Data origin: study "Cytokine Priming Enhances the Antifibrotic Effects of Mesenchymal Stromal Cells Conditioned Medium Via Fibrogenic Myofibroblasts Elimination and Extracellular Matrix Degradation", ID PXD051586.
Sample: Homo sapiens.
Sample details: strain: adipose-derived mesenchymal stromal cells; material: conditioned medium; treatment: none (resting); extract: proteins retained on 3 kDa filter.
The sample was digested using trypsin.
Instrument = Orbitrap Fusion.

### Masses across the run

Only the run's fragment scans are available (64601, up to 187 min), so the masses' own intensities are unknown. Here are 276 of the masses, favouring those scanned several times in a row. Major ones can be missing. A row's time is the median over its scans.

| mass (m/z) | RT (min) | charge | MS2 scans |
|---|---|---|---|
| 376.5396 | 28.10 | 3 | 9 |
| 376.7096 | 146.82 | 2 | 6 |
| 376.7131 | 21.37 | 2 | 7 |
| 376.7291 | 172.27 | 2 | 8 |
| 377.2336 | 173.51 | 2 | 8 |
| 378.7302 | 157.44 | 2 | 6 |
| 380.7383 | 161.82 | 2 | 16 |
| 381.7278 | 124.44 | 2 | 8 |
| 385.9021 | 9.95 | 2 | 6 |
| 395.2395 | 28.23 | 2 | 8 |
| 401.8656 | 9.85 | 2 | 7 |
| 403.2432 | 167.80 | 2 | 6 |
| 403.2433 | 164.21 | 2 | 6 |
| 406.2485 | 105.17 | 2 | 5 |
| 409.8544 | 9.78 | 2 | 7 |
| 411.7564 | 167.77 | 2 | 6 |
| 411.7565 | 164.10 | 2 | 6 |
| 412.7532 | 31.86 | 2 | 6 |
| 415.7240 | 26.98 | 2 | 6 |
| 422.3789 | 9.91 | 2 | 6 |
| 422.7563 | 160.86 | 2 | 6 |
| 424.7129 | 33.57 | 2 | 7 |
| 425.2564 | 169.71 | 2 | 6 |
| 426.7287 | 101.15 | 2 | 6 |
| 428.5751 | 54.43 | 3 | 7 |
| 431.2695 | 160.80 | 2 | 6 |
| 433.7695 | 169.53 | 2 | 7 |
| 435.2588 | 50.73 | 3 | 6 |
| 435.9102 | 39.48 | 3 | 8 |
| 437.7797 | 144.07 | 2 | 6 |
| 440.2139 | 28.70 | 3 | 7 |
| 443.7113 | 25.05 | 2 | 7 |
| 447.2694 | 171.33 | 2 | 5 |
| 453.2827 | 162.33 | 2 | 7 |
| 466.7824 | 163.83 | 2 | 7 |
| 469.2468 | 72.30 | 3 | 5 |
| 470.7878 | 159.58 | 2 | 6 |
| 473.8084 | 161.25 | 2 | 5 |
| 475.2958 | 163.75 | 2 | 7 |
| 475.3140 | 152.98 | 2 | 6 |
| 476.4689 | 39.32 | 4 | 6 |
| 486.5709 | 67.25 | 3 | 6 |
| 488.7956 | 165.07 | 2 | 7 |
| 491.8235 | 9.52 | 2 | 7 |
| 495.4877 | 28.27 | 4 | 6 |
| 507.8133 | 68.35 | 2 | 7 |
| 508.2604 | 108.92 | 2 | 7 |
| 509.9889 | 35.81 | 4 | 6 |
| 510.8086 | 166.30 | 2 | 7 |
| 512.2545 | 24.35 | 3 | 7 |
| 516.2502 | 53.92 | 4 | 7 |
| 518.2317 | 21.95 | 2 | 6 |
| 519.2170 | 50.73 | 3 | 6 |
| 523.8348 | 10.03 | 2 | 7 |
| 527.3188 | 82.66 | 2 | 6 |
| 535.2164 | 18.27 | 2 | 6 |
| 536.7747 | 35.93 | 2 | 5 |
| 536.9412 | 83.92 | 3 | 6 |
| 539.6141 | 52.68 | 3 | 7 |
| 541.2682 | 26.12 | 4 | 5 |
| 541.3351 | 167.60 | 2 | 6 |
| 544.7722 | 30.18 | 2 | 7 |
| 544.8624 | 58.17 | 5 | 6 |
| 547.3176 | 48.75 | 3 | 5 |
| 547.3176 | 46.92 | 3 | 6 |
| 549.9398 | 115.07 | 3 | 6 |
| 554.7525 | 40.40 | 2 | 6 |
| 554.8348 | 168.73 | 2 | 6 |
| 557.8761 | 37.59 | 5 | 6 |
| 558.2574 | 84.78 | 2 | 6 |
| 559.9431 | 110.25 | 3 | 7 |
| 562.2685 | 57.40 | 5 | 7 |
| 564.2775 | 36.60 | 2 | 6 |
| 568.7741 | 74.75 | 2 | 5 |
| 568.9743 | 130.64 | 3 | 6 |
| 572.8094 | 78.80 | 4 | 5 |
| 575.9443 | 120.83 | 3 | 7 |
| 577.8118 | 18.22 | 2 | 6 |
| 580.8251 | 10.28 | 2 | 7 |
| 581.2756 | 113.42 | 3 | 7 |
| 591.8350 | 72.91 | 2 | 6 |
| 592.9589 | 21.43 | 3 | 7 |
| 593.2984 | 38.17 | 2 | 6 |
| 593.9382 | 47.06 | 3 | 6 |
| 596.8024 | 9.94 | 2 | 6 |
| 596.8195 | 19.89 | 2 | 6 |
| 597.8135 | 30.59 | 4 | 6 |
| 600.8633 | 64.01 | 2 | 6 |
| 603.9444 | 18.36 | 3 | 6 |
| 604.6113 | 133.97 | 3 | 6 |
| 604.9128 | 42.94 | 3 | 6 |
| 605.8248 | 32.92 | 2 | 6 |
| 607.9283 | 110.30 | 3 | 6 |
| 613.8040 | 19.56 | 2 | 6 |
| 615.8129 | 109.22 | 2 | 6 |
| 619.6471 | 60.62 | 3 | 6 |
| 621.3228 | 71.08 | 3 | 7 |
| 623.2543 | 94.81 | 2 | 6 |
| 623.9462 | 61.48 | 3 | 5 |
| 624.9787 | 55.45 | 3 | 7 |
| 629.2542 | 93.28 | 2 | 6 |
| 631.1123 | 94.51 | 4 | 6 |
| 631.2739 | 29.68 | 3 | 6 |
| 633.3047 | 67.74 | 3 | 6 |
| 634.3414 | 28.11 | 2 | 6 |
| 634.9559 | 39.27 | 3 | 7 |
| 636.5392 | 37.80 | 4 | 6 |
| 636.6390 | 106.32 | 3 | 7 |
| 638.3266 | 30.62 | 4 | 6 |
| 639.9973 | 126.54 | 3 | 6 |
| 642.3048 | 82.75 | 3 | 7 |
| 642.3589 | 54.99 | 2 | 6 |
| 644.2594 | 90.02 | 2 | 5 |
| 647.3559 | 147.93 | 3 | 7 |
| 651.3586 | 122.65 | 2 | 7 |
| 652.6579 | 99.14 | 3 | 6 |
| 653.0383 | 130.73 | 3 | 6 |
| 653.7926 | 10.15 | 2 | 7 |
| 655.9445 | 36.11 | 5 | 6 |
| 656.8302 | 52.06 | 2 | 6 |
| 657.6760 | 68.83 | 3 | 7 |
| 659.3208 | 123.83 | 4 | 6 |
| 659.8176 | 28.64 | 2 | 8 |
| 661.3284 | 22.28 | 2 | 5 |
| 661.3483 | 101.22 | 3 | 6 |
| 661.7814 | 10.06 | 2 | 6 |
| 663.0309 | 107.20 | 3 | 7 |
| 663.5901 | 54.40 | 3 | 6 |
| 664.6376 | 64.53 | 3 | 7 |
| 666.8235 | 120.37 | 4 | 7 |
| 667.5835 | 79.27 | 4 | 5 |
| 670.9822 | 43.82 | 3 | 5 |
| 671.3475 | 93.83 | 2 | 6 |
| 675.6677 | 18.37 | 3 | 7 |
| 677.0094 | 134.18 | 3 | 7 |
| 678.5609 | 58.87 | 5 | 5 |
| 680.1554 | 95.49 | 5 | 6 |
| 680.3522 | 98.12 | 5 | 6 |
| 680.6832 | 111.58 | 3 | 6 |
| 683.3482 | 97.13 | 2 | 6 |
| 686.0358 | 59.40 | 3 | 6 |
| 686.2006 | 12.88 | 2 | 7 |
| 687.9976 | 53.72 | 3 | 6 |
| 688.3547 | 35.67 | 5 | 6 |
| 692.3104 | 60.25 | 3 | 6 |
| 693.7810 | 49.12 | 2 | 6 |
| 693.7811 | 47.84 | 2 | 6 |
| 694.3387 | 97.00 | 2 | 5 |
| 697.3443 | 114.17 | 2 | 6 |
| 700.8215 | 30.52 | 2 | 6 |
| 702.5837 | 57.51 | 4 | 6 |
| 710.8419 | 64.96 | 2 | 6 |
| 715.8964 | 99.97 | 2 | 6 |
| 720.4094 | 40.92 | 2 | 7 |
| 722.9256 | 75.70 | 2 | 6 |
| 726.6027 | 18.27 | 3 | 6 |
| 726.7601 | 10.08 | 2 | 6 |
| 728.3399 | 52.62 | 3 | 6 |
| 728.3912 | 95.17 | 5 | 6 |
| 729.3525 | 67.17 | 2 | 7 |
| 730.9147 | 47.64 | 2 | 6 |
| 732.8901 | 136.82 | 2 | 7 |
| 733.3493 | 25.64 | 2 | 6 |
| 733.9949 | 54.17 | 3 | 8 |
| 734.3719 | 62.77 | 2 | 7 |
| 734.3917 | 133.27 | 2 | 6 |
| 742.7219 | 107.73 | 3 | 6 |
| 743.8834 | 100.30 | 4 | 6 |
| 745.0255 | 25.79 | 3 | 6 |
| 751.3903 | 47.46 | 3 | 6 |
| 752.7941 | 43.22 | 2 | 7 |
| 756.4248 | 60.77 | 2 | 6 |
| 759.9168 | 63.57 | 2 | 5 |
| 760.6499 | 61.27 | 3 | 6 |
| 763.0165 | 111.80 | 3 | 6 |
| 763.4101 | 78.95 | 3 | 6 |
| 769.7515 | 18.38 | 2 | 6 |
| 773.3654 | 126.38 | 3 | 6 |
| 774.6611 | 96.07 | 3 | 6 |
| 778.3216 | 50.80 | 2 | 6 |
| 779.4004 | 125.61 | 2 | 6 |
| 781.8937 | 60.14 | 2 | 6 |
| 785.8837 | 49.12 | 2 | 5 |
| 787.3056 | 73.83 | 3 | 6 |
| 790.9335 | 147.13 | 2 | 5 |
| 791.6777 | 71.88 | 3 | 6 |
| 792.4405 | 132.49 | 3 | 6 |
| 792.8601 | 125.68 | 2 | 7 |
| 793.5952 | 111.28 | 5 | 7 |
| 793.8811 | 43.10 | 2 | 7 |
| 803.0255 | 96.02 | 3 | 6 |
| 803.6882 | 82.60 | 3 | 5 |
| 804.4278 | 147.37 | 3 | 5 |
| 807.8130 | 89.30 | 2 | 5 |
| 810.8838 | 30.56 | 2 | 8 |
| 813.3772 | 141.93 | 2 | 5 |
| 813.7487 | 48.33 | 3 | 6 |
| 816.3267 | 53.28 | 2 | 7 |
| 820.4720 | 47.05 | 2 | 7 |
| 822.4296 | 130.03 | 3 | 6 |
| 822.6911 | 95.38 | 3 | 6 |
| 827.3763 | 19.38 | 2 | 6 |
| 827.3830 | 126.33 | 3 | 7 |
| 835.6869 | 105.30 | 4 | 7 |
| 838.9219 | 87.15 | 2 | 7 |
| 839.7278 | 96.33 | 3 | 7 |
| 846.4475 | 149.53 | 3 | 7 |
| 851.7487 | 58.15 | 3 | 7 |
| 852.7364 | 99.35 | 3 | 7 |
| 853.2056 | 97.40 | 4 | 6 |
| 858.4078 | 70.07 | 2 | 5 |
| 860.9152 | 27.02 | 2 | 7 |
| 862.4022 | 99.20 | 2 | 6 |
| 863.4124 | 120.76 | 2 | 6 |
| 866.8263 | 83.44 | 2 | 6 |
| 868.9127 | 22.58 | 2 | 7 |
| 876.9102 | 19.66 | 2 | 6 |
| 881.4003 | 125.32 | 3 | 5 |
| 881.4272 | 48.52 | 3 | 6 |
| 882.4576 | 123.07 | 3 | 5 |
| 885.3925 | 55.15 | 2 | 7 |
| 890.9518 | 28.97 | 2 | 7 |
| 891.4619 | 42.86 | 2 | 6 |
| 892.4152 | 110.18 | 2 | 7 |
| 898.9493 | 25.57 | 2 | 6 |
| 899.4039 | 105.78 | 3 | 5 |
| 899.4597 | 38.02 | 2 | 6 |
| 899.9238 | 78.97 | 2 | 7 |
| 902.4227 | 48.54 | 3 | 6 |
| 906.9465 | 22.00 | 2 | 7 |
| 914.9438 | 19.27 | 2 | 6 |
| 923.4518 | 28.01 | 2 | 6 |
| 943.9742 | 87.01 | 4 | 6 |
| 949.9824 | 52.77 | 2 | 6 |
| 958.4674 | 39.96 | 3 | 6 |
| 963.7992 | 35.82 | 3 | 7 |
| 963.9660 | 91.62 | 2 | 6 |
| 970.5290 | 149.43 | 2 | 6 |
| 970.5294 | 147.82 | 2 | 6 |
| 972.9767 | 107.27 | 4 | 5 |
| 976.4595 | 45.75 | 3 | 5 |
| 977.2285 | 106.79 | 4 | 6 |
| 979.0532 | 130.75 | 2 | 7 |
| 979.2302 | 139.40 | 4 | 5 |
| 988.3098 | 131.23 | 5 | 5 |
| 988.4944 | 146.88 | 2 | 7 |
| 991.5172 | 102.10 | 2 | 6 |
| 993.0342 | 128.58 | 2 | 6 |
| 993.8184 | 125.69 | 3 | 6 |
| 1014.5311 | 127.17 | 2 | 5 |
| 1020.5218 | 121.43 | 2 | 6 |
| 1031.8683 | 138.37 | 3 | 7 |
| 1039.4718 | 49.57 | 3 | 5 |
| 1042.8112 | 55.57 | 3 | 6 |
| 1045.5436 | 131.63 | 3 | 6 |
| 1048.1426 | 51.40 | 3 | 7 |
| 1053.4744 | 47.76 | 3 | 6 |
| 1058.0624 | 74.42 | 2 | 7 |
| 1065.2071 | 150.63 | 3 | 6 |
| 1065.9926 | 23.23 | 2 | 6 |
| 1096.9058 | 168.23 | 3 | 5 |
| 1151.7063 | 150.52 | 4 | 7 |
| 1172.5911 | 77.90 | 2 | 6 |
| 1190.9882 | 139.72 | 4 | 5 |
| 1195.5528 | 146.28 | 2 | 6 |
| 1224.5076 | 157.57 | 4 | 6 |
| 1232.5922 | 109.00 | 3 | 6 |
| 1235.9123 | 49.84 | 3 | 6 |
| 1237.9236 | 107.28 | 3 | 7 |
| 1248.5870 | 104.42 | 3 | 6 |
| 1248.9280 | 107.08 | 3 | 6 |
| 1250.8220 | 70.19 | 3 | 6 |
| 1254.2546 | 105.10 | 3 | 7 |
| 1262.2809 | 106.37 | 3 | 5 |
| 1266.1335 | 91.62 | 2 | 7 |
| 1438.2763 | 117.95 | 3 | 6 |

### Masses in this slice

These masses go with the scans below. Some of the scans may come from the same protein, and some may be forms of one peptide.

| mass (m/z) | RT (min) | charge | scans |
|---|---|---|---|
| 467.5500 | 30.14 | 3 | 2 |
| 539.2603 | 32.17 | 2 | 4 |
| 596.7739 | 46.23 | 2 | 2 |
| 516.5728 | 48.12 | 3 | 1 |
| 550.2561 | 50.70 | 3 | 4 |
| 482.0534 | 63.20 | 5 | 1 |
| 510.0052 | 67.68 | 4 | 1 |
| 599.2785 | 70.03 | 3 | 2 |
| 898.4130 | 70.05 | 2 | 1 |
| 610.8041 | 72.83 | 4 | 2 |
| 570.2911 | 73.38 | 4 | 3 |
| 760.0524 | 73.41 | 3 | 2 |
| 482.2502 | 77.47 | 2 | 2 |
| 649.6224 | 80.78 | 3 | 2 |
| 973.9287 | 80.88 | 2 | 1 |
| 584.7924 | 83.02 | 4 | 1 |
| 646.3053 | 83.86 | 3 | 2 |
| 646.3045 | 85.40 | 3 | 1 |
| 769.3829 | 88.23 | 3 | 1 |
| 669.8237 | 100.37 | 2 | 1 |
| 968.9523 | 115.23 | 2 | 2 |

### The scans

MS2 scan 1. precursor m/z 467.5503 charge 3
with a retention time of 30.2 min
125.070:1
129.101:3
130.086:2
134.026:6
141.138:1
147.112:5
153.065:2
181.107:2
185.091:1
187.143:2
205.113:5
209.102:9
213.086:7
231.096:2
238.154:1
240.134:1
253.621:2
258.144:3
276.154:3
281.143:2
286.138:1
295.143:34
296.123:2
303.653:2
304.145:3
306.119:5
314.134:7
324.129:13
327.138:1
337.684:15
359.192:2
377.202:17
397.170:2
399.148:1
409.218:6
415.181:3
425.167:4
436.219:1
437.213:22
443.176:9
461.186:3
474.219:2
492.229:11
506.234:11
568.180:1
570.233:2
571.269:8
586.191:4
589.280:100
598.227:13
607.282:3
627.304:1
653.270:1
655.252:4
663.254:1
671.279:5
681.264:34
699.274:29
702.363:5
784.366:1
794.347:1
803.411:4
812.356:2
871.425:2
Peaks accounted for: 147.11 -> y_1; 276.15 -> y_2; 377.20 -> y_3; 492.23 -> y_4; 589.28 -> y_5; 295.14 -> y_5²⁺; 702.36 -> y_6; 803.41 -> y_7; 209.10 -> b_2; 324.13 -> b_3; 437.21 -> b_4; 598.23 -> b_5; 699.27 -> b_6; 812.36 -> b_7; 129.10 -> y_1-H2O; 130.09 -> y_1-NH3; 258.14 -> y_2-H2O; 359.19 -> y_3-H2O; 474.22 -> y_4-H2O; 571.27 -> y_5-H2O; 286.14 -> y_5-H2O²⁺; 306.12 -> b_3-H2O; 681.26 -> b_6-H2O; 794.35 -> b_7-H2O; 181.11 -> a_2; 409.22 -> a_4; 570.23 -> a_5; 671.28 -> a_6; 784.37 -> a_7; 185.09 -> internal-PD-CO; 213.09 -> internal-PD; 231.10 -> internal-TE; 296.12 -> internal-PDT-H2O; 314.13 -> internal-PDT; 443.18 -> internal-PDTE
Putative peptide: HADIC(cm)TLPDTEK
Reliability: very high, 99%

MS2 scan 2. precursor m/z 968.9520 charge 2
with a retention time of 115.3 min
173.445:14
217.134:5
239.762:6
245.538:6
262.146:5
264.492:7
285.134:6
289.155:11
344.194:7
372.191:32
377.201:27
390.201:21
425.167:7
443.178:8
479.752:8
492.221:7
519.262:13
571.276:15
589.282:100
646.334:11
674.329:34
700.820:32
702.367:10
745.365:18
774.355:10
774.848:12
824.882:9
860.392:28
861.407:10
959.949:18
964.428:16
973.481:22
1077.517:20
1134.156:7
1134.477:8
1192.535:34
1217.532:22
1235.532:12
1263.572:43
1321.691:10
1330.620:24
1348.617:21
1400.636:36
Compared with scan 1, this peptide measures about 536.26 Da heavier. Recurring here: that scan's y_3, y_5 and y_6. Moved by the same mass: scan 1's b_2 to 745.37 (b_6 here), b_3 to 860.39 (b_7 here), b_4 to 973.48 (b_8 here), b_5 to 1134.48 (b_9 here), b_6 to 1235.53 (b_10 here).
Peaks accounted for: 377.20 -> y_3; 589.28 -> y_5; 702.37 -> y_6; 964.43 -> y_8; 1077.52 -> y_9; 1192.54 -> y_10; 1263.57 -> y_11; 1400.64 -> y_12; 700.82 -> y_12²⁺; 774.36 -> y_13²⁺; 824.88 -> y_14²⁺; 289.16 -> b_2; 390.20 -> b_3; 674.33 -> b_5; 745.37 -> b_6; 860.39 -> b_7; 973.48 -> b_8; 1134.48 -> b_9; 1235.53 -> b_10; 1348.62 -> b_11; 571.28 -> y_5-H2O; 372.19 -> b_3-H2O; 519.26 -> b_4-H2O; 1217.53 -> b_10-H2O; 1330.62 -> b_11-H2O; 646.33 -> a_5; 959.95 -> p-H2O²⁺; 285.13 -> internal-FH; 443.18 -> internal-PDTE
Putative peptide: (fo)-LFTFHADIC(cm)TLPDTEK
Reliability: moderate, 80%

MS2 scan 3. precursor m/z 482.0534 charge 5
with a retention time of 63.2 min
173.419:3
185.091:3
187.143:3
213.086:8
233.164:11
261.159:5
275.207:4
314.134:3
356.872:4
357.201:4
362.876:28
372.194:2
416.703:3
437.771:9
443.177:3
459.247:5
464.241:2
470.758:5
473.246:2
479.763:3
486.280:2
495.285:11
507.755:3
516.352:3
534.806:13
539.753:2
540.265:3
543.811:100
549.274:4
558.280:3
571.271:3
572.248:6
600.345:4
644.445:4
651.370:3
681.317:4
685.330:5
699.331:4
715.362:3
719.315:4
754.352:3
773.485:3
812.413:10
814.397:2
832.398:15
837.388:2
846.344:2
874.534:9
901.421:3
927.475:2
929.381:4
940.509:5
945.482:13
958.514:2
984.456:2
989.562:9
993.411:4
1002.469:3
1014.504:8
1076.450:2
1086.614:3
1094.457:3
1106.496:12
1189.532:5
Peaks accounted for: 275.21 -> y_2; 516.35 -> y_4; 644.45 -> y_5; 773.49 -> y_6; 874.53 -> y_7; 437.77 -> y_7²⁺; 989.56 -> y_8; 495.29 -> y_8²⁺; 1086.61 -> y_9; 543.81 -> y_9²⁺; 362.88 -> y_9³⁺; 261.16 -> b_2; 832.40 -> b_7; 416.70 -> b_7²⁺; 945.48 -> b_8; 473.25 -> b_8²⁺; 1106.50 -> b_9; 486.28 -> y_8-H2O²⁺; 534.81 -> y_9-H2O²⁺; 1014.50 -> y_17-NH3²⁺; 927.48 -> b_8-H2O; 464.24 -> b_8-H2O²⁺; 1189.53 -> b_10-H2O; 233.16 -> a_2; 185.09 -> internal-PD-CO; 213.09 -> internal-PD; 314.13 -> internal-PDT; 443.18 -> internal-PDTE; 571.27 -> internal-PDTEK; 699.33 -> internal-PDTEKQ
Putative peptide: LFTFHADIC(cm)TLPDTEKQIKK
Reliability: very high, 99%

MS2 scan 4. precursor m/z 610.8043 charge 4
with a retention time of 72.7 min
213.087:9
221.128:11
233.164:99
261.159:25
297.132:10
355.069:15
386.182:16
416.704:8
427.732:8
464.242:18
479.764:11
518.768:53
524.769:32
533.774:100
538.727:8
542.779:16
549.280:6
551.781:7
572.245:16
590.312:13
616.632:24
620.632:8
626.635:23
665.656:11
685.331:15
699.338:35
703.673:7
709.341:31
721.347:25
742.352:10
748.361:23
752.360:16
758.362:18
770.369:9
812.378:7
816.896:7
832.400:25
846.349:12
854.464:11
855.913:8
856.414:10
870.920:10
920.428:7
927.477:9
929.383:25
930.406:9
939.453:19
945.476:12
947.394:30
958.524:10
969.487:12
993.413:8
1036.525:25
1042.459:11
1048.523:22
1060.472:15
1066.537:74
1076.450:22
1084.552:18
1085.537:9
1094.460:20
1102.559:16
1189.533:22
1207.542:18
Peaks accounted for: 748.36 -> y_11²⁺; 261.16 -> b_2; 832.40 -> b_7; 416.70 -> b_7²⁺; 945.48 -> b_8; 1207.54 -> b_10; 709.34 -> b_12²⁺; 1102.56 -> y_8-H2O; 551.78 -> y_8-H2O²⁺; 927.48 -> b_8-H2O; 464.24 -> b_8-H2O²⁺; 1189.53 -> b_10-H2O; 233.16 -> a_2; 386.18 -> internal-TFH
Putative peptide: LFTFHADIC(cm)TLPDTEK(hex)QIK
Reliability: very low, 30%
Could also be: LFTFHADIC(cm)TLPDTEKQIK(hex) (very low, 10%)
Same sequence; the site is what is uncertain.

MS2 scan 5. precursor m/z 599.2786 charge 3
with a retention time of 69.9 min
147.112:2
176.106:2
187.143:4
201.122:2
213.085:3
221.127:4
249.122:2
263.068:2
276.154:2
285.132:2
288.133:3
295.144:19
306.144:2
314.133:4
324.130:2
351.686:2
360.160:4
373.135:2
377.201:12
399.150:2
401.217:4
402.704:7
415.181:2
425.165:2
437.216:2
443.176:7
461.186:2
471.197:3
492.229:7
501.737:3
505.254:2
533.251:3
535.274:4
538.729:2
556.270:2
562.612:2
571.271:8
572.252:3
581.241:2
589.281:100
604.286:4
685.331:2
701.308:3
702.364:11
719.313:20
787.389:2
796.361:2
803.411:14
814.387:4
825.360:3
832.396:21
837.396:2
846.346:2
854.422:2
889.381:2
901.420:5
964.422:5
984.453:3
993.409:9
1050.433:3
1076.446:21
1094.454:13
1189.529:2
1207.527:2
Against scan 1, the neutral mass is about 395.18 Da heavier. Shared peaks include that scan's y_1, y_2, y_3, y_4, y_5, y_5²⁺, y_6 and y_7. Moved by the same mass: scan 1's b_2 to 604.29 (b_5 here), b_3 to 719.31 (b_6 here), b_4 to 832.40 (b_7 here), b_5 to 993.41 (b_8 here), b_6 to 1094.45 (b_9 here).
Peaks accounted for: 147.11 -> y_1; 276.15 -> y_2; 377.20 -> y_3; 492.23 -> y_4; 589.28 -> y_5; 295.14 -> y_5²⁺; 702.36 -> y_6; 351.69 -> y_6²⁺; 803.41 -> y_7; 964.42 -> y_8; 249.12 -> b_2; 533.25 -> b_4; 604.29 -> b_5; 719.31 -> b_6; 360.16 -> b_6²⁺; 832.40 -> b_7; 993.41 -> b_8; 1094.45 -> b_9; 825.36 -> b_14²⁺; 571.27 -> y_5-H2O; 572.25 -> y_5-NH3; 685.33 -> y_6-NH3; 701.31 -> b_6-H2O; 814.39 -> b_7-H2O; 1076.45 -> b_9-H2O; 538.73 -> b_9-H2O²⁺; 1189.53 -> b_10-H2O; 221.13 -> a_2; 505.25 -> a_4; 213.09 -> internal-PD; 263.07 -> internal-C(cm)T; 285.13 -> internal-FH; 314.13 -> internal-PDT; 324.13 -> internal-HAD; 443.18 -> internal-PDTE; 471.20 -> internal-FHAD
Putative peptide: FTFHADIC(cm)TLPDTEK
Reliability: very high, 99%

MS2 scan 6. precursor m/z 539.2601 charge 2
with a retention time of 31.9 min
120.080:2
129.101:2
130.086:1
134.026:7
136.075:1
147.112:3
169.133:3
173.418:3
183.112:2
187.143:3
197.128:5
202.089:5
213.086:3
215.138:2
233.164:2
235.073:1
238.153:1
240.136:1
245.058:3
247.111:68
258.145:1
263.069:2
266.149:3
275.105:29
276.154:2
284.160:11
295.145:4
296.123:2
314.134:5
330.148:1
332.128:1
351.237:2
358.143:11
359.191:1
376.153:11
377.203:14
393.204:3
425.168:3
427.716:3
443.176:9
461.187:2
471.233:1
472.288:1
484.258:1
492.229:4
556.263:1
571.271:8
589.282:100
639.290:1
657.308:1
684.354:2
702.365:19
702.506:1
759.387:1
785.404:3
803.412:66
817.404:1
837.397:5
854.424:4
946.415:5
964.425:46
Relative to scan 1, this peptide measures about 323.12 Da lighter. Recurring here: that scan's y_1, y_2, y_3, y_4, y_5, y_5²⁺, y_6 and y_7. Shifted by that mass: that scan's b_5 to 275.11 (b_2 here), b_6 to 376.15 (b_3 here).
Peaks accounted for: 147.11 -> y_1; 276.15 -> y_2; 377.20 -> y_3; 492.23 -> y_4; 589.28 -> y_5; 295.15 -> y_5²⁺; 702.37 -> y_6; 803.41 -> y_7; 964.43 -> y_8; 275.11 -> b_2; 376.15 -> b_3; 129.10 -> y_1-H2O; 130.09 -> y_1-NH3; 258.15 -> y_2-H2O; 359.19 -> y_3-H2O; 571.27 -> y_5-H2O; 684.35 -> y_6-H2O; 785.40 -> y_7-H2O; 393.20 -> y_7-H2O²⁺; 946.42 -> y_8-H2O; 358.14 -> b_3-H2O; 247.11 -> a_2; 187.14 -> internal-TL-CO; 197.13 -> internal-TL-H2O; 213.09 -> internal-PD; 215.14 -> internal-TL; 235.07 -> internal-C(cm)T-CO; 245.06 -> internal-C(cm)T-H2O; 263.07 -> internal-C(cm)T; 296.12 -> internal-PDT-H2O; 314.13 -> internal-PDT; 443.18 -> internal-PDTE
Putative peptide: IC(cm)TLPDTEK
Reliability: very high, 99%

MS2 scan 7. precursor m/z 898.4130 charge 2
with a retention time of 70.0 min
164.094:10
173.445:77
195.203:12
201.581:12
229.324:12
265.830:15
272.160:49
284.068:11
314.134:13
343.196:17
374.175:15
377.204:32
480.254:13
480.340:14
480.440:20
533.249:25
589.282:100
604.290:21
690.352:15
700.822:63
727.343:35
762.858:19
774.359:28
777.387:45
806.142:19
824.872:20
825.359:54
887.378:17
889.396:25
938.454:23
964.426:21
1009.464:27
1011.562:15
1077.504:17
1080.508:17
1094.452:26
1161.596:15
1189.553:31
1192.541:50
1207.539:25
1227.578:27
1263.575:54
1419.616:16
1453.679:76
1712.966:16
Same neutral mass as scan 5, at another charge and at about the same time. Recurring here: scan 5's b_4, b_5, b_9, b_14²⁺, y_3, y_5 and y_8.
Peaks accounted for: 377.20 -> y_3; 589.28 -> y_5; 964.43 -> y_8; 1077.50 -> y_9; 1192.54 -> y_10; 1263.58 -> y_11; 700.82 -> y_12²⁺; 774.36 -> y_13²⁺; 824.87 -> y_14²⁺; 533.25 -> b_4; 604.29 -> b_5; 1094.45 -> b_9; 1207.54 -> b_10; 1419.62 -> b_12; 825.36 -> b_14²⁺; 1189.55 -> b_10-H2O; 889.40 -> p-H2O²⁺; 314.13 -> internal-PDT
Putative peptide: FTFHADIC(cm)TLPDTEK
Reliability: very high, 99%

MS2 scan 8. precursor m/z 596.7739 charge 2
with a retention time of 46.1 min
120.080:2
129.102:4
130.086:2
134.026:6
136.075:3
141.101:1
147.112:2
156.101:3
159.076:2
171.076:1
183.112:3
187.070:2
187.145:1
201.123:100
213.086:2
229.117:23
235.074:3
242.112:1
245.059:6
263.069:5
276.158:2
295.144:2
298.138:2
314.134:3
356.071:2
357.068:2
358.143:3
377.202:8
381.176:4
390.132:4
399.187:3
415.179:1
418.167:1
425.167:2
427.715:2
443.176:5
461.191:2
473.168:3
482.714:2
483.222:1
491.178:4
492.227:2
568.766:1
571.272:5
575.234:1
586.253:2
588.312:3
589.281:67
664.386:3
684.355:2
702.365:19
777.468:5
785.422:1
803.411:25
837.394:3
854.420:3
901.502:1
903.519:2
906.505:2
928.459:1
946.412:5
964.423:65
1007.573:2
Against scan 6, the neutral mass is about 115.03 Da heavier. The peaks in common include that scan's y_2, y_3, y_4, y_5, y_5²⁺, y_6, y_7 and y_8. Shifted by that mass: that scan's b_2 to 390.13 (b_3 here), b_3 to 491.18 (b_4 here).
Peaks accounted for: 147.11 -> y_1; 276.16 -> y_2; 377.20 -> y_3; 492.23 -> y_4; 589.28 -> y_5; 295.14 -> y_5²⁺; 702.37 -> y_6; 803.41 -> y_7; 964.42 -> y_8; 482.71 -> y_8²⁺; 229.12 -> b_2; 390.13 -> b_3; 491.18 -> b_4; 129.10 -> y_1-H2O; 130.09 -> y_1-NH3; 571.27 -> y_5-H2O; 684.36 -> y_6-H2O; 946.41 -> y_8-H2O; 473.17 -> b_4-H2O; 586.25 -> b_5-H2O; 201.12 -> a_2; 213.09 -> internal-PD; 235.07 -> internal-C(cm)T-CO; 245.06 -> internal-C(cm)T-H2O; 263.07 -> internal-C(cm)T; 314.13 -> internal-PDT; 443.18 -> internal-PDTE
Putative peptide: DIC(cm)TLPDTEK
Reliability: very high, 99%

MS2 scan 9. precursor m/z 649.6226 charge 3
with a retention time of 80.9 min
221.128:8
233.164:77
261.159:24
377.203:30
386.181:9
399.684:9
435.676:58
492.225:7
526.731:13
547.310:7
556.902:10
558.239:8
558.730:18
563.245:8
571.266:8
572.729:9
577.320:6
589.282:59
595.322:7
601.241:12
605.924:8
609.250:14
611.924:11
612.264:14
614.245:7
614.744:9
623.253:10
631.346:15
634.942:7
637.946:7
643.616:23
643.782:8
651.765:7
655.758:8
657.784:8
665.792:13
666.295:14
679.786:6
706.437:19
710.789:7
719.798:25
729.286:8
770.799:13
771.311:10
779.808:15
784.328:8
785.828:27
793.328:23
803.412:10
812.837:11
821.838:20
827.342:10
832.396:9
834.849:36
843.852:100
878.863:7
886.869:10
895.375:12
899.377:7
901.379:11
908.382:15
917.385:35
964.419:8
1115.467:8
Peaks accounted for: no assignments
Putative peptide: unknown

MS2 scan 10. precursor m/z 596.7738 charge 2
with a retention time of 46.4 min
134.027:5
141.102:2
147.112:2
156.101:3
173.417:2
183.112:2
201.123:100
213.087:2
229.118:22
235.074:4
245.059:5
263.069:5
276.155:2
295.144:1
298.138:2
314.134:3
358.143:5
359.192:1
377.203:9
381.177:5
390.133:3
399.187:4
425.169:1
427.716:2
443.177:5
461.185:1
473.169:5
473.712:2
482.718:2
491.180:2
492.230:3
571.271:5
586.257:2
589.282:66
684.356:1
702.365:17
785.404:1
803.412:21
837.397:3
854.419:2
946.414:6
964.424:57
Same precursor as scan 8 and at about the same time. Shared peaks include scan 8's y_3, y_4, y_5, y_5²⁺, y_6, y_7, y_8 and y_8²⁺.
Peaks accounted for: 147.11 -> y_1; 276.16 -> y_2; 377.20 -> y_3; 492.23 -> y_4; 589.28 -> y_5; 295.14 -> y_5²⁺; 702.37 -> y_6; 803.41 -> y_7; 964.42 -> y_8; 482.72 -> y_8²⁺; 229.12 -> b_2; 390.13 -> b_3; 491.18 -> b_4; 359.19 -> y_3-H2O; 571.27 -> y_5-H2O; 684.36 -> y_6-H2O; 785.40 -> y_7-H2O; 946.41 -> y_8-H2O; 473.71 -> y_8-H2O²⁺; 473.17 -> b_4-H2O; 586.26 -> b_5-H2O; 201.12 -> a_2; 213.09 -> internal-PD; 235.07 -> internal-C(cm)T-CO; 245.06 -> internal-C(cm)T-H2O; 263.07 -> internal-C(cm)T; 314.13 -> internal-PDT; 443.18 -> internal-PDTE
Putative peptide: DIC(cm)TLPDTEK
Reliability: very high, 99%

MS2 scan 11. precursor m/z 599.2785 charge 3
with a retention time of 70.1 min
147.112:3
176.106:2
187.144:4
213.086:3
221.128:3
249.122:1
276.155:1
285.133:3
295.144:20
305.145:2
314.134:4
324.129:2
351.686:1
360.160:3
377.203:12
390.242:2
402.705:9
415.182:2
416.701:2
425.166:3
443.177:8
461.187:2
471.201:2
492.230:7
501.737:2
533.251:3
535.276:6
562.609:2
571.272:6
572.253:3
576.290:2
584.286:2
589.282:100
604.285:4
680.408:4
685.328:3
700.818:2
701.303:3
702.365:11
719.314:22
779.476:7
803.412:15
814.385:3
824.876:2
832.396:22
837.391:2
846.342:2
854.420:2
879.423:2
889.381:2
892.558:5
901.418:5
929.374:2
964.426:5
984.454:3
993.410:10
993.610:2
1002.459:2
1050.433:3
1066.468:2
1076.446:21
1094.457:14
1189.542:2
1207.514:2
The same precursor as scan 5 and at about the same time. The peaks in common include that scan's y_3, y_4, y_5, y_5²⁺, y_6, y_6²⁺, y_7 and y_8.
Peaks accounted for: 147.11 -> y_1; 276.16 -> y_2; 377.20 -> y_3; 492.23 -> y_4; 589.28 -> y_5; 295.14 -> y_5²⁺; 702.37 -> y_6; 351.69 -> y_6²⁺; 803.41 -> y_7; 964.43 -> y_8; 700.82 -> y_12²⁺; 824.88 -> y_14²⁺; 249.12 -> b_2; 533.25 -> b_4; 604.29 -> b_5; 719.31 -> b_6; 360.16 -> b_6²⁺; 832.40 -> b_7; 416.70 -> b_7²⁺; 993.41 -> b_8; 1094.46 -> b_9; 571.27 -> y_5-H2O; 572.25 -> y_5-NH3; 701.30 -> b_6-H2O; 814.39 -> b_7-H2O; 1076.45 -> b_9-H2O; 1189.54 -> b_10-H2O; 221.13 -> a_2; 576.29 -> a_5; 1066.47 -> a_9; 213.09 -> internal-PD; 285.13 -> internal-FH; 314.13 -> internal-PDT; 324.13 -> internal-HAD; 443.18 -> internal-PDTE; 471.20 -> internal-FHAD
Putative peptide: FTFHADIC(cm)TLPDTEK
Reliability: very high, 99%

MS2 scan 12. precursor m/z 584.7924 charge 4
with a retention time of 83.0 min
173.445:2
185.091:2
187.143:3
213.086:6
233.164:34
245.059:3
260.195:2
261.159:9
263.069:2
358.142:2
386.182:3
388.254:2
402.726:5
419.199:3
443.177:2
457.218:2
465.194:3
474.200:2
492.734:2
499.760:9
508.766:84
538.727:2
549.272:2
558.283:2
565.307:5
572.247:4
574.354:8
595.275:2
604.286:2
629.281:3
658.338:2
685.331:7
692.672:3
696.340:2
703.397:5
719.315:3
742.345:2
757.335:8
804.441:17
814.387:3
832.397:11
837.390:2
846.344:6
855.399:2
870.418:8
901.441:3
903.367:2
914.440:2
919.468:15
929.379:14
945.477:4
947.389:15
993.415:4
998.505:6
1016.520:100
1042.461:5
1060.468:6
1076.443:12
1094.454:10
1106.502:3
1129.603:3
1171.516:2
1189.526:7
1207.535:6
Compared with scan 3, this peptide measures about 70.09 Da lighter. Recurring here: that scan's b_2, b_7, b_8 and b_9. Shifted by that mass, divided by the ion's charge: scan 3's y_5 to 574.35 (y_4 here), y_6 to 703.40 (y_5 here), y_7 to 804.44 (y_6 here), y_7²⁺ to 402.73 (y_6²⁺ here), y_8 to 919.47 (y_7 here).
Peaks accounted for: 260.20 -> y_2; 388.25 -> y_3; 574.35 -> y_4; 703.40 -> y_5; 804.44 -> y_6; 402.73 -> y_6²⁺; 919.47 -> y_7; 1016.52 -> y_8; 508.77 -> y_8²⁺; 1129.60 -> y_9; 565.31 -> y_9²⁺; 696.34 -> y_11²⁺; 914.44 -> y_15²⁺; 692.67 -> y_17³⁺; 261.16 -> b_2; 832.40 -> b_7; 945.48 -> b_8; 1106.50 -> b_9; 1207.54 -> b_10; 604.29 -> b_10²⁺; 998.51 -> y_8-H2O; 499.76 -> y_8-H2O²⁺; 837.39 -> y_14-NH3²⁺; 814.39 -> b_7-H2O; 1189.53 -> b_10-H2O; 595.28 -> b_10-H2O²⁺; 233.16 -> a_2; 185.09 -> internal-PD-CO; 213.09 -> internal-PD; 245.06 -> internal-C(cm)T-H2O; 263.07 -> internal-C(cm)T; 386.18 -> internal-TFH; 443.18 -> internal-PDTE; 457.22 -> internal-TFHA; 629.28 -> internal-PDTEK(cm); 757.34 -> internal-PDTEK(cm)Q
Putative peptide: LFTFHADIC(cm)TLPDTEK(cm)QIK
Reliability: moderate, 75%

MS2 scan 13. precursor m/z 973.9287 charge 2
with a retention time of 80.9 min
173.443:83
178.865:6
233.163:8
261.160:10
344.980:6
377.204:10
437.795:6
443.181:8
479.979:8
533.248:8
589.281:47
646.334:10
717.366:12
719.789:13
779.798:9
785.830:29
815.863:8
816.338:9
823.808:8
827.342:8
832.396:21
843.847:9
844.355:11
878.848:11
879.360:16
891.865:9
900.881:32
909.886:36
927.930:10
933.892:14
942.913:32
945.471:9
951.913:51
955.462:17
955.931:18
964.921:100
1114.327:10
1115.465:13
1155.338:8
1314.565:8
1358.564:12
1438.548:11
Peaks accounted for: no assignments
Putative peptide: unassigned

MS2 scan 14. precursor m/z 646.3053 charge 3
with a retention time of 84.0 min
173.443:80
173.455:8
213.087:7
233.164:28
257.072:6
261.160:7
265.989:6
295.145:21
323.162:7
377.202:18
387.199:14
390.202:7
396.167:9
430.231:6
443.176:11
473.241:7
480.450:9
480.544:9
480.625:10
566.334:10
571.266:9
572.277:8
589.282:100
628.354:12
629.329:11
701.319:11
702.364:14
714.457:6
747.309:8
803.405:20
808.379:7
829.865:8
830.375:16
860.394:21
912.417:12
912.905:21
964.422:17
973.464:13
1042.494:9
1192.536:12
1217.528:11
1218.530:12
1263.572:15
Compared with scan 5, this peptide measures about 141.08 Da heavier. Shared peaks include that scan's y_3, y_5, y_5²⁺, y_6, y_7 and y_8. Moved by the same mass: scan 5's b_2 to 390.20 (b_3 here), b_6 to 860.39 (b_7 here), b_7 to 973.46 (b_8 here).
Peaks accounted for: 377.20 -> y_3; 589.28 -> y_5; 295.15 -> y_5²⁺; 702.36 -> y_6; 803.41 -> y_7; 964.42 -> y_8; 1192.54 -> y_10; 1263.57 -> y_11; 912.42 -> y_15²⁺; 261.16 -> b_2; 390.20 -> b_3; 860.39 -> b_7; 973.46 -> b_8; 571.27 -> y_5-H2O; 829.87 -> y_14-H2O²⁺; 1217.53 -> b_10-H2O; 233.16 -> a_2; 213.09 -> internal-PD; 443.18 -> internal-PDTE; 1218.53 -> b_10-H2O iso1
Putative peptide: LFT(fo)FHADIC(cm)TLPDTEK
Reliability: high, 85%

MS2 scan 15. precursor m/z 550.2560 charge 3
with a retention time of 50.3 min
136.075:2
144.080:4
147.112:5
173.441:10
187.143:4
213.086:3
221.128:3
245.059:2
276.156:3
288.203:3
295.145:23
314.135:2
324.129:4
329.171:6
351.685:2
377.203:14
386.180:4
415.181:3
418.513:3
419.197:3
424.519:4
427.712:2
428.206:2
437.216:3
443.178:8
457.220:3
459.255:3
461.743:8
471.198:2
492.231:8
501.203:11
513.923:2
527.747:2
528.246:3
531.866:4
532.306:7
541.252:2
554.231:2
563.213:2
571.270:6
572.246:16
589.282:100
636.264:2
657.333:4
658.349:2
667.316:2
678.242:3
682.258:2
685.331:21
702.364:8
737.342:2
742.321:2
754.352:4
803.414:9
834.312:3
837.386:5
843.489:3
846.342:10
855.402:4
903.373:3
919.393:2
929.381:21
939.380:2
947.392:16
Compared with scan 7, this peptide measures about 147.07 Da lighter. The peaks in common include scan 7's y_3 and y_5. Shifted by that mass: scan 7's b_4 to 386.18 (b_3 here), b_5 to 457.22 (b_4 here), b_9 to 947.39 (b_8 here).
Peaks accounted for: 147.11 -> y_1; 276.16 -> y_2; 377.20 -> y_3; 492.23 -> y_4; 589.28 -> y_5; 295.15 -> y_5²⁺; 702.36 -> y_6; 351.69 -> y_6²⁺; 803.41 -> y_7; 386.18 -> b_3; 457.22 -> b_4; 572.25 -> b_5; 685.33 -> b_6; 846.34 -> b_7; 947.39 -> b_8; 571.27 -> y_5-H2O; 554.23 -> b_5-H2O; 667.32 -> b_6-H2O; 929.38 -> b_8-H2O; 221.13 -> a_2; 657.33 -> a_6; 919.39 -> a_8; 213.09 -> internal-PD; 314.14 -> internal-PDT; 324.13 -> internal-HAD; 437.22 -> internal-HADI; 443.18 -> internal-PDTE; 471.20 -> internal-FHAD
Putative peptide: TFHADIC(cm)TLPDTEK
Reliability: very high, 99%

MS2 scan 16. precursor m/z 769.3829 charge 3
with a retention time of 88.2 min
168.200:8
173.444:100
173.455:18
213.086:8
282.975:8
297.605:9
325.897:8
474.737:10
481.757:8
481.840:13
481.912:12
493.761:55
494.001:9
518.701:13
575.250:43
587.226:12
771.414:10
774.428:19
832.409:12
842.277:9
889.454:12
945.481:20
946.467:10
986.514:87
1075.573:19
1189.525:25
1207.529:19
Peaks accounted for: 774.43 -> y_6; 889.45 -> y_7; 986.51 -> y_8; 493.76 -> y_8²⁺; 832.41 -> b_7; 945.48 -> b_8; 1207.53 -> b_10; 1189.53 -> b_10-H2O; 213.09 -> internal-PD
Putative peptide: LFTFHADIC(cm)TLPDTEK(fo)QIK
Reliability: very low, 35%

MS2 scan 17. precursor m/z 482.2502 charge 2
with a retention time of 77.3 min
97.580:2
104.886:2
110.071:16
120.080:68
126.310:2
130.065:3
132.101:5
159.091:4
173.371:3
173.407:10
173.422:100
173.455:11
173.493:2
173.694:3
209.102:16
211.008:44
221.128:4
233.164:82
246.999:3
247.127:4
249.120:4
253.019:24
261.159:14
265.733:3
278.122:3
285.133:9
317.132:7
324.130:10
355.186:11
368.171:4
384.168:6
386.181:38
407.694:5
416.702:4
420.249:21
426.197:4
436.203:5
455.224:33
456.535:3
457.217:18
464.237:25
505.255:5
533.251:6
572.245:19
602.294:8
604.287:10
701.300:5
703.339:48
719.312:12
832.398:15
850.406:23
Against scan 3, the neutral mass is about 1442.74 Da lighter. Recurring here: scan 3's b_2, b_7 and b_7²⁺.
Peaks accounted for: 132.10 -> y_1; 247.13 -> y_2; 455.22 -> y_4; 602.29 -> y_5; 703.34 -> y_6; 850.41 -> y_7; 261.16 -> b_2; 832.40 -> b_7; 416.70 -> b_7²⁺; 407.69 -> b_7-H2O²⁺; 233.16 -> a_2; 209.10 -> internal-HA; 285.13 -> internal-FH; 324.13 -> internal-HAD; 368.17 -> internal-TFH-H2O; 386.18 -> internal-TFH; 457.22 -> internal-TFHA; 533.25 -> internal-FTFH; 110.07 -> immonium H; 120.08 -> immonium F
Putative peptide: LFTFHADI
Reliability: very high, 99%

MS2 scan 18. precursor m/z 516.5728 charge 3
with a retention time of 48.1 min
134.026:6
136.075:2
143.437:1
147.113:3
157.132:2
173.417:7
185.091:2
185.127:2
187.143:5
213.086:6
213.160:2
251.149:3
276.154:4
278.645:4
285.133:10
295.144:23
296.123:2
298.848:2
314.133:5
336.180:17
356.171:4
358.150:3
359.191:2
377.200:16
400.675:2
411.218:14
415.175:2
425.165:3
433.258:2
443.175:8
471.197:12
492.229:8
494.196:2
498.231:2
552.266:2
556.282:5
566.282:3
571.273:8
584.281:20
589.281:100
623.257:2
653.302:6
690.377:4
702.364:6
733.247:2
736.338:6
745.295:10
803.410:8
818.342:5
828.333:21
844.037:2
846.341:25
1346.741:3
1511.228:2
Compared with scan 15, the neutral mass is about 101.05 Da lighter. Shared peaks include scan 15's y_1, y_2, y_3, y_4, y_5, y_5²⁺, y_6 and y_7. Shifted by that mass: scan 15's b_3 to 285.13 (b_2 here), b_4 to 356.17 (b_3 here), b_5 to 471.20 (b_4 here), b_6 to 584.28 (b_5 here), b_7 to 745.30 (b_6 here).
Peaks accounted for: 147.11 -> y_1; 276.15 -> y_2; 377.20 -> y_3; 492.23 -> y_4; 589.28 -> y_5; 295.14 -> y_5²⁺; 702.36 -> y_6; 803.41 -> y_7; 285.13 -> b_2; 356.17 -> b_3; 471.20 -> b_4; 584.28 -> b_5; 745.30 -> b_6; 846.34 -> b_7; 359.19 -> y_3-H2O; 571.27 -> y_5-H2O; 828.33 -> b_7-H2O; 556.28 -> a_5; 818.34 -> a_7; 185.09 -> internal-PD-CO; 213.09 -> internal-PD; 296.12 -> internal-PDT-H2O; 314.13 -> internal-PDT; 443.18 -> internal-PDTE
Putative peptide: FHADIC(cm)TLPDTEK
Reliability: very high, 99%

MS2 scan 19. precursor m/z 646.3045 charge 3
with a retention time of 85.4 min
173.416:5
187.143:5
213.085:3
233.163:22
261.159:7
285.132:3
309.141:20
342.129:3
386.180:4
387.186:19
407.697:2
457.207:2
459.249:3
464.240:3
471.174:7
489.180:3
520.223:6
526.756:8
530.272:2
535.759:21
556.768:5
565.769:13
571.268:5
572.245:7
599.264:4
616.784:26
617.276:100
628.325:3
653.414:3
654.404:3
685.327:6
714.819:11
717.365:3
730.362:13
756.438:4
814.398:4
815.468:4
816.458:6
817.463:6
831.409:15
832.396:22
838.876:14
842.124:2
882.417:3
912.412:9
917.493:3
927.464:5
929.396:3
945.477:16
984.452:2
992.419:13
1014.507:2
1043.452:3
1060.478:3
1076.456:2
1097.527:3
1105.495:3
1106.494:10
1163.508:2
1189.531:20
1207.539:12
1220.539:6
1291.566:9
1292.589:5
Relative to scan 3, this peptide measures about 469.34 Da lighter. The peaks in common include scan 3's b_2, b_7, b_8 and b_9. Shifted by that mass, divided by the ion's charge: scan 3's y_8 to 520.22 (y_4 here), y_9 to 617.28 (y_5 here), y_9²⁺ to 309.14 (y_5²⁺ here).
Peaks accounted for: 520.22 -> y_4; 617.28 -> y_5; 309.14 -> y_5²⁺; 730.36 -> y_6; 831.41 -> y_7; 992.42 -> y_8; 1105.50 -> y_9; 1220.54 -> y_10; 1291.57 -> y_11; 714.82 -> y_12²⁺; 838.88 -> y_14²⁺; 912.41 -> y_15²⁺; 261.16 -> b_2; 717.37 -> b_6; 832.40 -> b_7; 945.48 -> b_8; 1106.49 -> b_9; 1207.54 -> b_10; 387.19 -> y_3-H2O; 599.26 -> y_5-H2O; 628.33 -> b_5-H2O; 407.70 -> b_7-H2O²⁺; 927.46 -> b_8-H2O; 464.24 -> b_8-H2O²⁺; 1189.53 -> b_10-H2O; 233.16 -> a_2; 213.09 -> internal-PD; 285.13 -> internal-FH; 342.13 -> internal-PDT(fo); 386.18 -> internal-TFH; 471.17 -> internal-PDT(fo)E
Putative peptide: LFTFHADIC(cm)TLPDT(fo)EK
Reliability: high, 85%

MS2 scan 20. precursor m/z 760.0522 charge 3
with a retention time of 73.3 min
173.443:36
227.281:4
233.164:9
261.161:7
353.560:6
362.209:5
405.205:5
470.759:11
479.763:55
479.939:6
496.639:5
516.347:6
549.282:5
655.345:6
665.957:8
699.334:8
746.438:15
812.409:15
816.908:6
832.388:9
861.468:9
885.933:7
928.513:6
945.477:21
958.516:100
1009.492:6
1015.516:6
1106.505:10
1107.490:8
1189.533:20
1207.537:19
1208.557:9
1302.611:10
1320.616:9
Relative to scan 3, this peptide measures about 128.10 Da lighter. Shared peaks include scan 3's b_2, b_7, b_8 and b_9. Moved by the same mass, divided by the ion's charge: scan 3's y_5 to 516.35 (y_4 here), y_7 to 746.44 (y_6 here), y_8 to 861.47 (y_7 here), y_9 to 958.52 (y_8 here), y_9²⁺ to 479.76 (y_8²⁺ here).
Peaks accounted for: 516.35 -> y_4; 746.44 -> y_6; 861.47 -> y_7; 958.52 -> y_8; 479.76 -> y_8²⁺; 816.91 -> y_14²⁺; 1009.49 -> y_17²⁺; 261.16 -> b_2; 362.21 -> b_3; 832.39 -> b_7; 945.48 -> b_8; 1106.51 -> b_9; 1207.54 -> b_10; 1320.62 -> b_11; 470.76 -> y_8-H2O²⁺; 1189.53 -> b_10-H2O; 1302.61 -> b_11-H2O; 233.16 -> a_2
Putative peptide: LFTFHADIC(cm)TLPDTEKQIK
Reliability: very high, 99%

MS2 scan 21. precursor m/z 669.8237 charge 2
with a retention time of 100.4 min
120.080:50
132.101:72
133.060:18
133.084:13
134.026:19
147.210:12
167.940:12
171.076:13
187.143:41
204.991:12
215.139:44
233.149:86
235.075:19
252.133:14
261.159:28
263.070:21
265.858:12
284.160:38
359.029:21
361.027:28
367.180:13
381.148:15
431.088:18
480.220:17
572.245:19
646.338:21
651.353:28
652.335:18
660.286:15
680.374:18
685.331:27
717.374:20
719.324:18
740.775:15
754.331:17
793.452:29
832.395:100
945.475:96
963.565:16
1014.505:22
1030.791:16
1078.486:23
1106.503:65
Against scan 17, the neutral mass is about 375.15 Da heavier. Shared peaks include scan 17's b_2, b_7 and y_1. Shifted by that mass: scan 17's y_6 to 1078.49 (y_9 here).
Peaks accounted for: 132.10 -> y_1; 233.15 -> y_2; 1078.49 -> y_9; 261.16 -> b_2; 646.34 -> b_5; 717.37 -> b_6; 832.40 -> b_7; 945.48 -> b_8; 1106.50 -> b_9; 215.14 -> y_2-H2O; 480.22 -> y_8-H2O²⁺; 235.08 -> internal-C(cm)T-CO; 263.07 -> internal-C(cm)T; 120.08 -> immonium F
Putative peptide: LFTFHADIC(cm)TL
Reliability: very high, 99%

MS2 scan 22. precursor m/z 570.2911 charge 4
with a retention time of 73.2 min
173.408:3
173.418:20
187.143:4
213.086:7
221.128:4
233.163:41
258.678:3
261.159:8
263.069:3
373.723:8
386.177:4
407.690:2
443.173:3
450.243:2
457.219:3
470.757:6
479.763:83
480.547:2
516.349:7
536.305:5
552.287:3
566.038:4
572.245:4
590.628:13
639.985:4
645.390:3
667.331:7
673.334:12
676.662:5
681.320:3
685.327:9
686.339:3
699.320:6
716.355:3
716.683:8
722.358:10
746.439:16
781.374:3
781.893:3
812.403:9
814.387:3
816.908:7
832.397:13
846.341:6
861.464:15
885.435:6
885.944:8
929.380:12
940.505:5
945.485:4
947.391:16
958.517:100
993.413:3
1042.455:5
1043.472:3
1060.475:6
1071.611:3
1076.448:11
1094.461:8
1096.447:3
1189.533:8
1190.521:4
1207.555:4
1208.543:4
Same neutral mass as scan 20, at another charge and at about the same time. Recurring here: that scan's b_7, b_8, y_4, y_6, y_7, y_8, y_8²⁺ and y_14²⁺.
Peaks accounted for: 516.35 -> y_4; 258.68 -> y_4²⁺; 645.39 -> y_5; 746.44 -> y_6; 373.72 -> y_6²⁺; 861.46 -> y_7; 958.52 -> y_8; 479.76 -> y_8²⁺; 1071.61 -> y_9; 536.31 -> y_9²⁺; 667.33 -> y_11²⁺; 816.91 -> y_14²⁺; 885.44 -> y_15²⁺; 590.63 -> y_15³⁺; 673.33 -> y_17³⁺; 722.36 -> y_18³⁺; 261.16 -> b_2; 832.40 -> b_7; 945.49 -> b_8; 940.51 -> y_8-H2O; 470.76 -> y_8-H2O²⁺; 814.39 -> b_7-H2O; 1189.53 -> b_10-H2O; 233.16 -> a_2; 566.04 -> p-NH3⁴⁺; 213.09 -> internal-PD; 263.07 -> internal-C(cm)T; 443.17 -> internal-PDTE; 457.22 -> internal-TFHA; 885.94 -> y_15²⁺ iso1
Putative peptide: LFTFHADIC(cm)TLPDTEKQIK
Reliability: very high, 99%

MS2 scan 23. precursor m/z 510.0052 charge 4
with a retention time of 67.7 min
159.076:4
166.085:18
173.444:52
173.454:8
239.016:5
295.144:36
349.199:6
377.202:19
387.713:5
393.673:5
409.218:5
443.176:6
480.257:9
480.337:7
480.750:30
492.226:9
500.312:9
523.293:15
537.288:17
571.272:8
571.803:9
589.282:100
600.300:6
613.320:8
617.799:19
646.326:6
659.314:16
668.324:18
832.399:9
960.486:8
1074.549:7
Compared with scan 5, this peptide measures about 241.18 Da heavier. Shared peaks include that scan's y_3, y_4, y_5 and y_5²⁺. Shifted by that mass, divided by the ion's charge: scan 5's b_6 to 960.49 (b_8 here), b_6²⁺ to 480.75 (b_8²⁺ here).
Peaks accounted for: 377.20 -> y_3; 492.23 -> y_4; 589.28 -> y_5; 295.14 -> y_5²⁺; 387.71 -> b_6²⁺; 960.49 -> b_8; 480.75 -> b_8²⁺; 537.29 -> b_9²⁺; 617.80 -> b_10²⁺; 668.32 -> b_11²⁺; 571.27 -> y_5-H2O; 659.31 -> b_11-H2O²⁺; 443.18 -> internal-PDTE
Putative peptide: KLFTFHADIC(cm)TLPDTEK
Reliability: very high, 99%

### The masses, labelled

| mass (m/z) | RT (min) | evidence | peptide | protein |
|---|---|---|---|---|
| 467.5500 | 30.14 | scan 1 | HADIC(cm)TLPDTEK | ALB of Bos taurus, a contaminant |
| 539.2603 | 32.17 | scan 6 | IC(cm)TLPDTEK | ALB of Bos taurus, a contaminant |
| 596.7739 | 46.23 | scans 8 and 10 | DIC(cm)TLPDTEK | ALB of Bos taurus, a contaminant |
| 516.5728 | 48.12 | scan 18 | FHADIC(cm)TLPDTEK | ALB of Bos taurus, a contaminant |
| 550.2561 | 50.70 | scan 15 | TFHADIC(cm)TLPDTEK | ALB of Bos taurus, a contaminant |
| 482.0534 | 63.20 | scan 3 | LFTFHADIC(cm)TLPDTEKQIKK | ALB of Bos taurus, a contaminant |
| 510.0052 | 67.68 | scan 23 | KLFTFHADIC(cm)TLPDTEK | ALB of Bos taurus, a contaminant |
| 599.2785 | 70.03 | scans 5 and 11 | FTFHADIC(cm)TLPDTEK | ALB of Bos taurus, a contaminant |
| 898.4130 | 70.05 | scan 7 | FTFHADIC(cm)TLPDTEK | ALB of Bos taurus, a contaminant |
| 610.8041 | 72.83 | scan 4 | LFTFHADIC(cm)TLPDTEK(hex)QIK (only a guess) | ALB of Bos taurus, a contaminant, if the peptide is right |
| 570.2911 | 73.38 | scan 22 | LFTFHADIC(cm)TLPDTEKQIK | ALB of Bos taurus, a contaminant |
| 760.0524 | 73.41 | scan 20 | LFTFHADIC(cm)TLPDTEKQIK | ALB of Bos taurus, a contaminant |
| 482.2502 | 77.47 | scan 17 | LFTFHADI | ALB of Bos taurus, a contaminant |
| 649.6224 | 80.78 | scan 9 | not assigned | - |
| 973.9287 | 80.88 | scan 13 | not assigned | - |
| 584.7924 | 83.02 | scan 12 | LFTFHADIC(cm)TLPDTEK(cm)QIK (uncertain) | ALB of Bos taurus, a contaminant, if the peptide is right |
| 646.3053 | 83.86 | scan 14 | LFT(fo)FHADIC(cm)TLPDTEK | ALB of Bos taurus, a contaminant |
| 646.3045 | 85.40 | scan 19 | LFTFHADIC(cm)TLPDT(fo)EK | ALB of Bos taurus, a contaminant |
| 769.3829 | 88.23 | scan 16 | LFTFHADIC(cm)TLPDTEK(fo)QIK (only a guess) | ALB of Bos taurus, a contaminant, if the peptide is right |
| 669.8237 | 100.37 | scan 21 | LFTFHADIC(cm)TL | ALB of Bos taurus, a contaminant |
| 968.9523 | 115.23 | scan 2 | (fo)-LFTFHADIC(cm)TLPDTEK (uncertain) | ALB of Bos taurus, a contaminant, if the peptide is right |

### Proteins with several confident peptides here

- Scans 1, 3, 5, 6, 7, 8, 10, 11, 14, 15, 17, 18, 19, 20, 21, 22 and 23: 12 peptides of Albumin (ALB, P02769, Bos taurus), a common contaminant. These scans cover residues 528-548 of its 607 residues. Scans 2, 4, 12 and 16 may belong here too.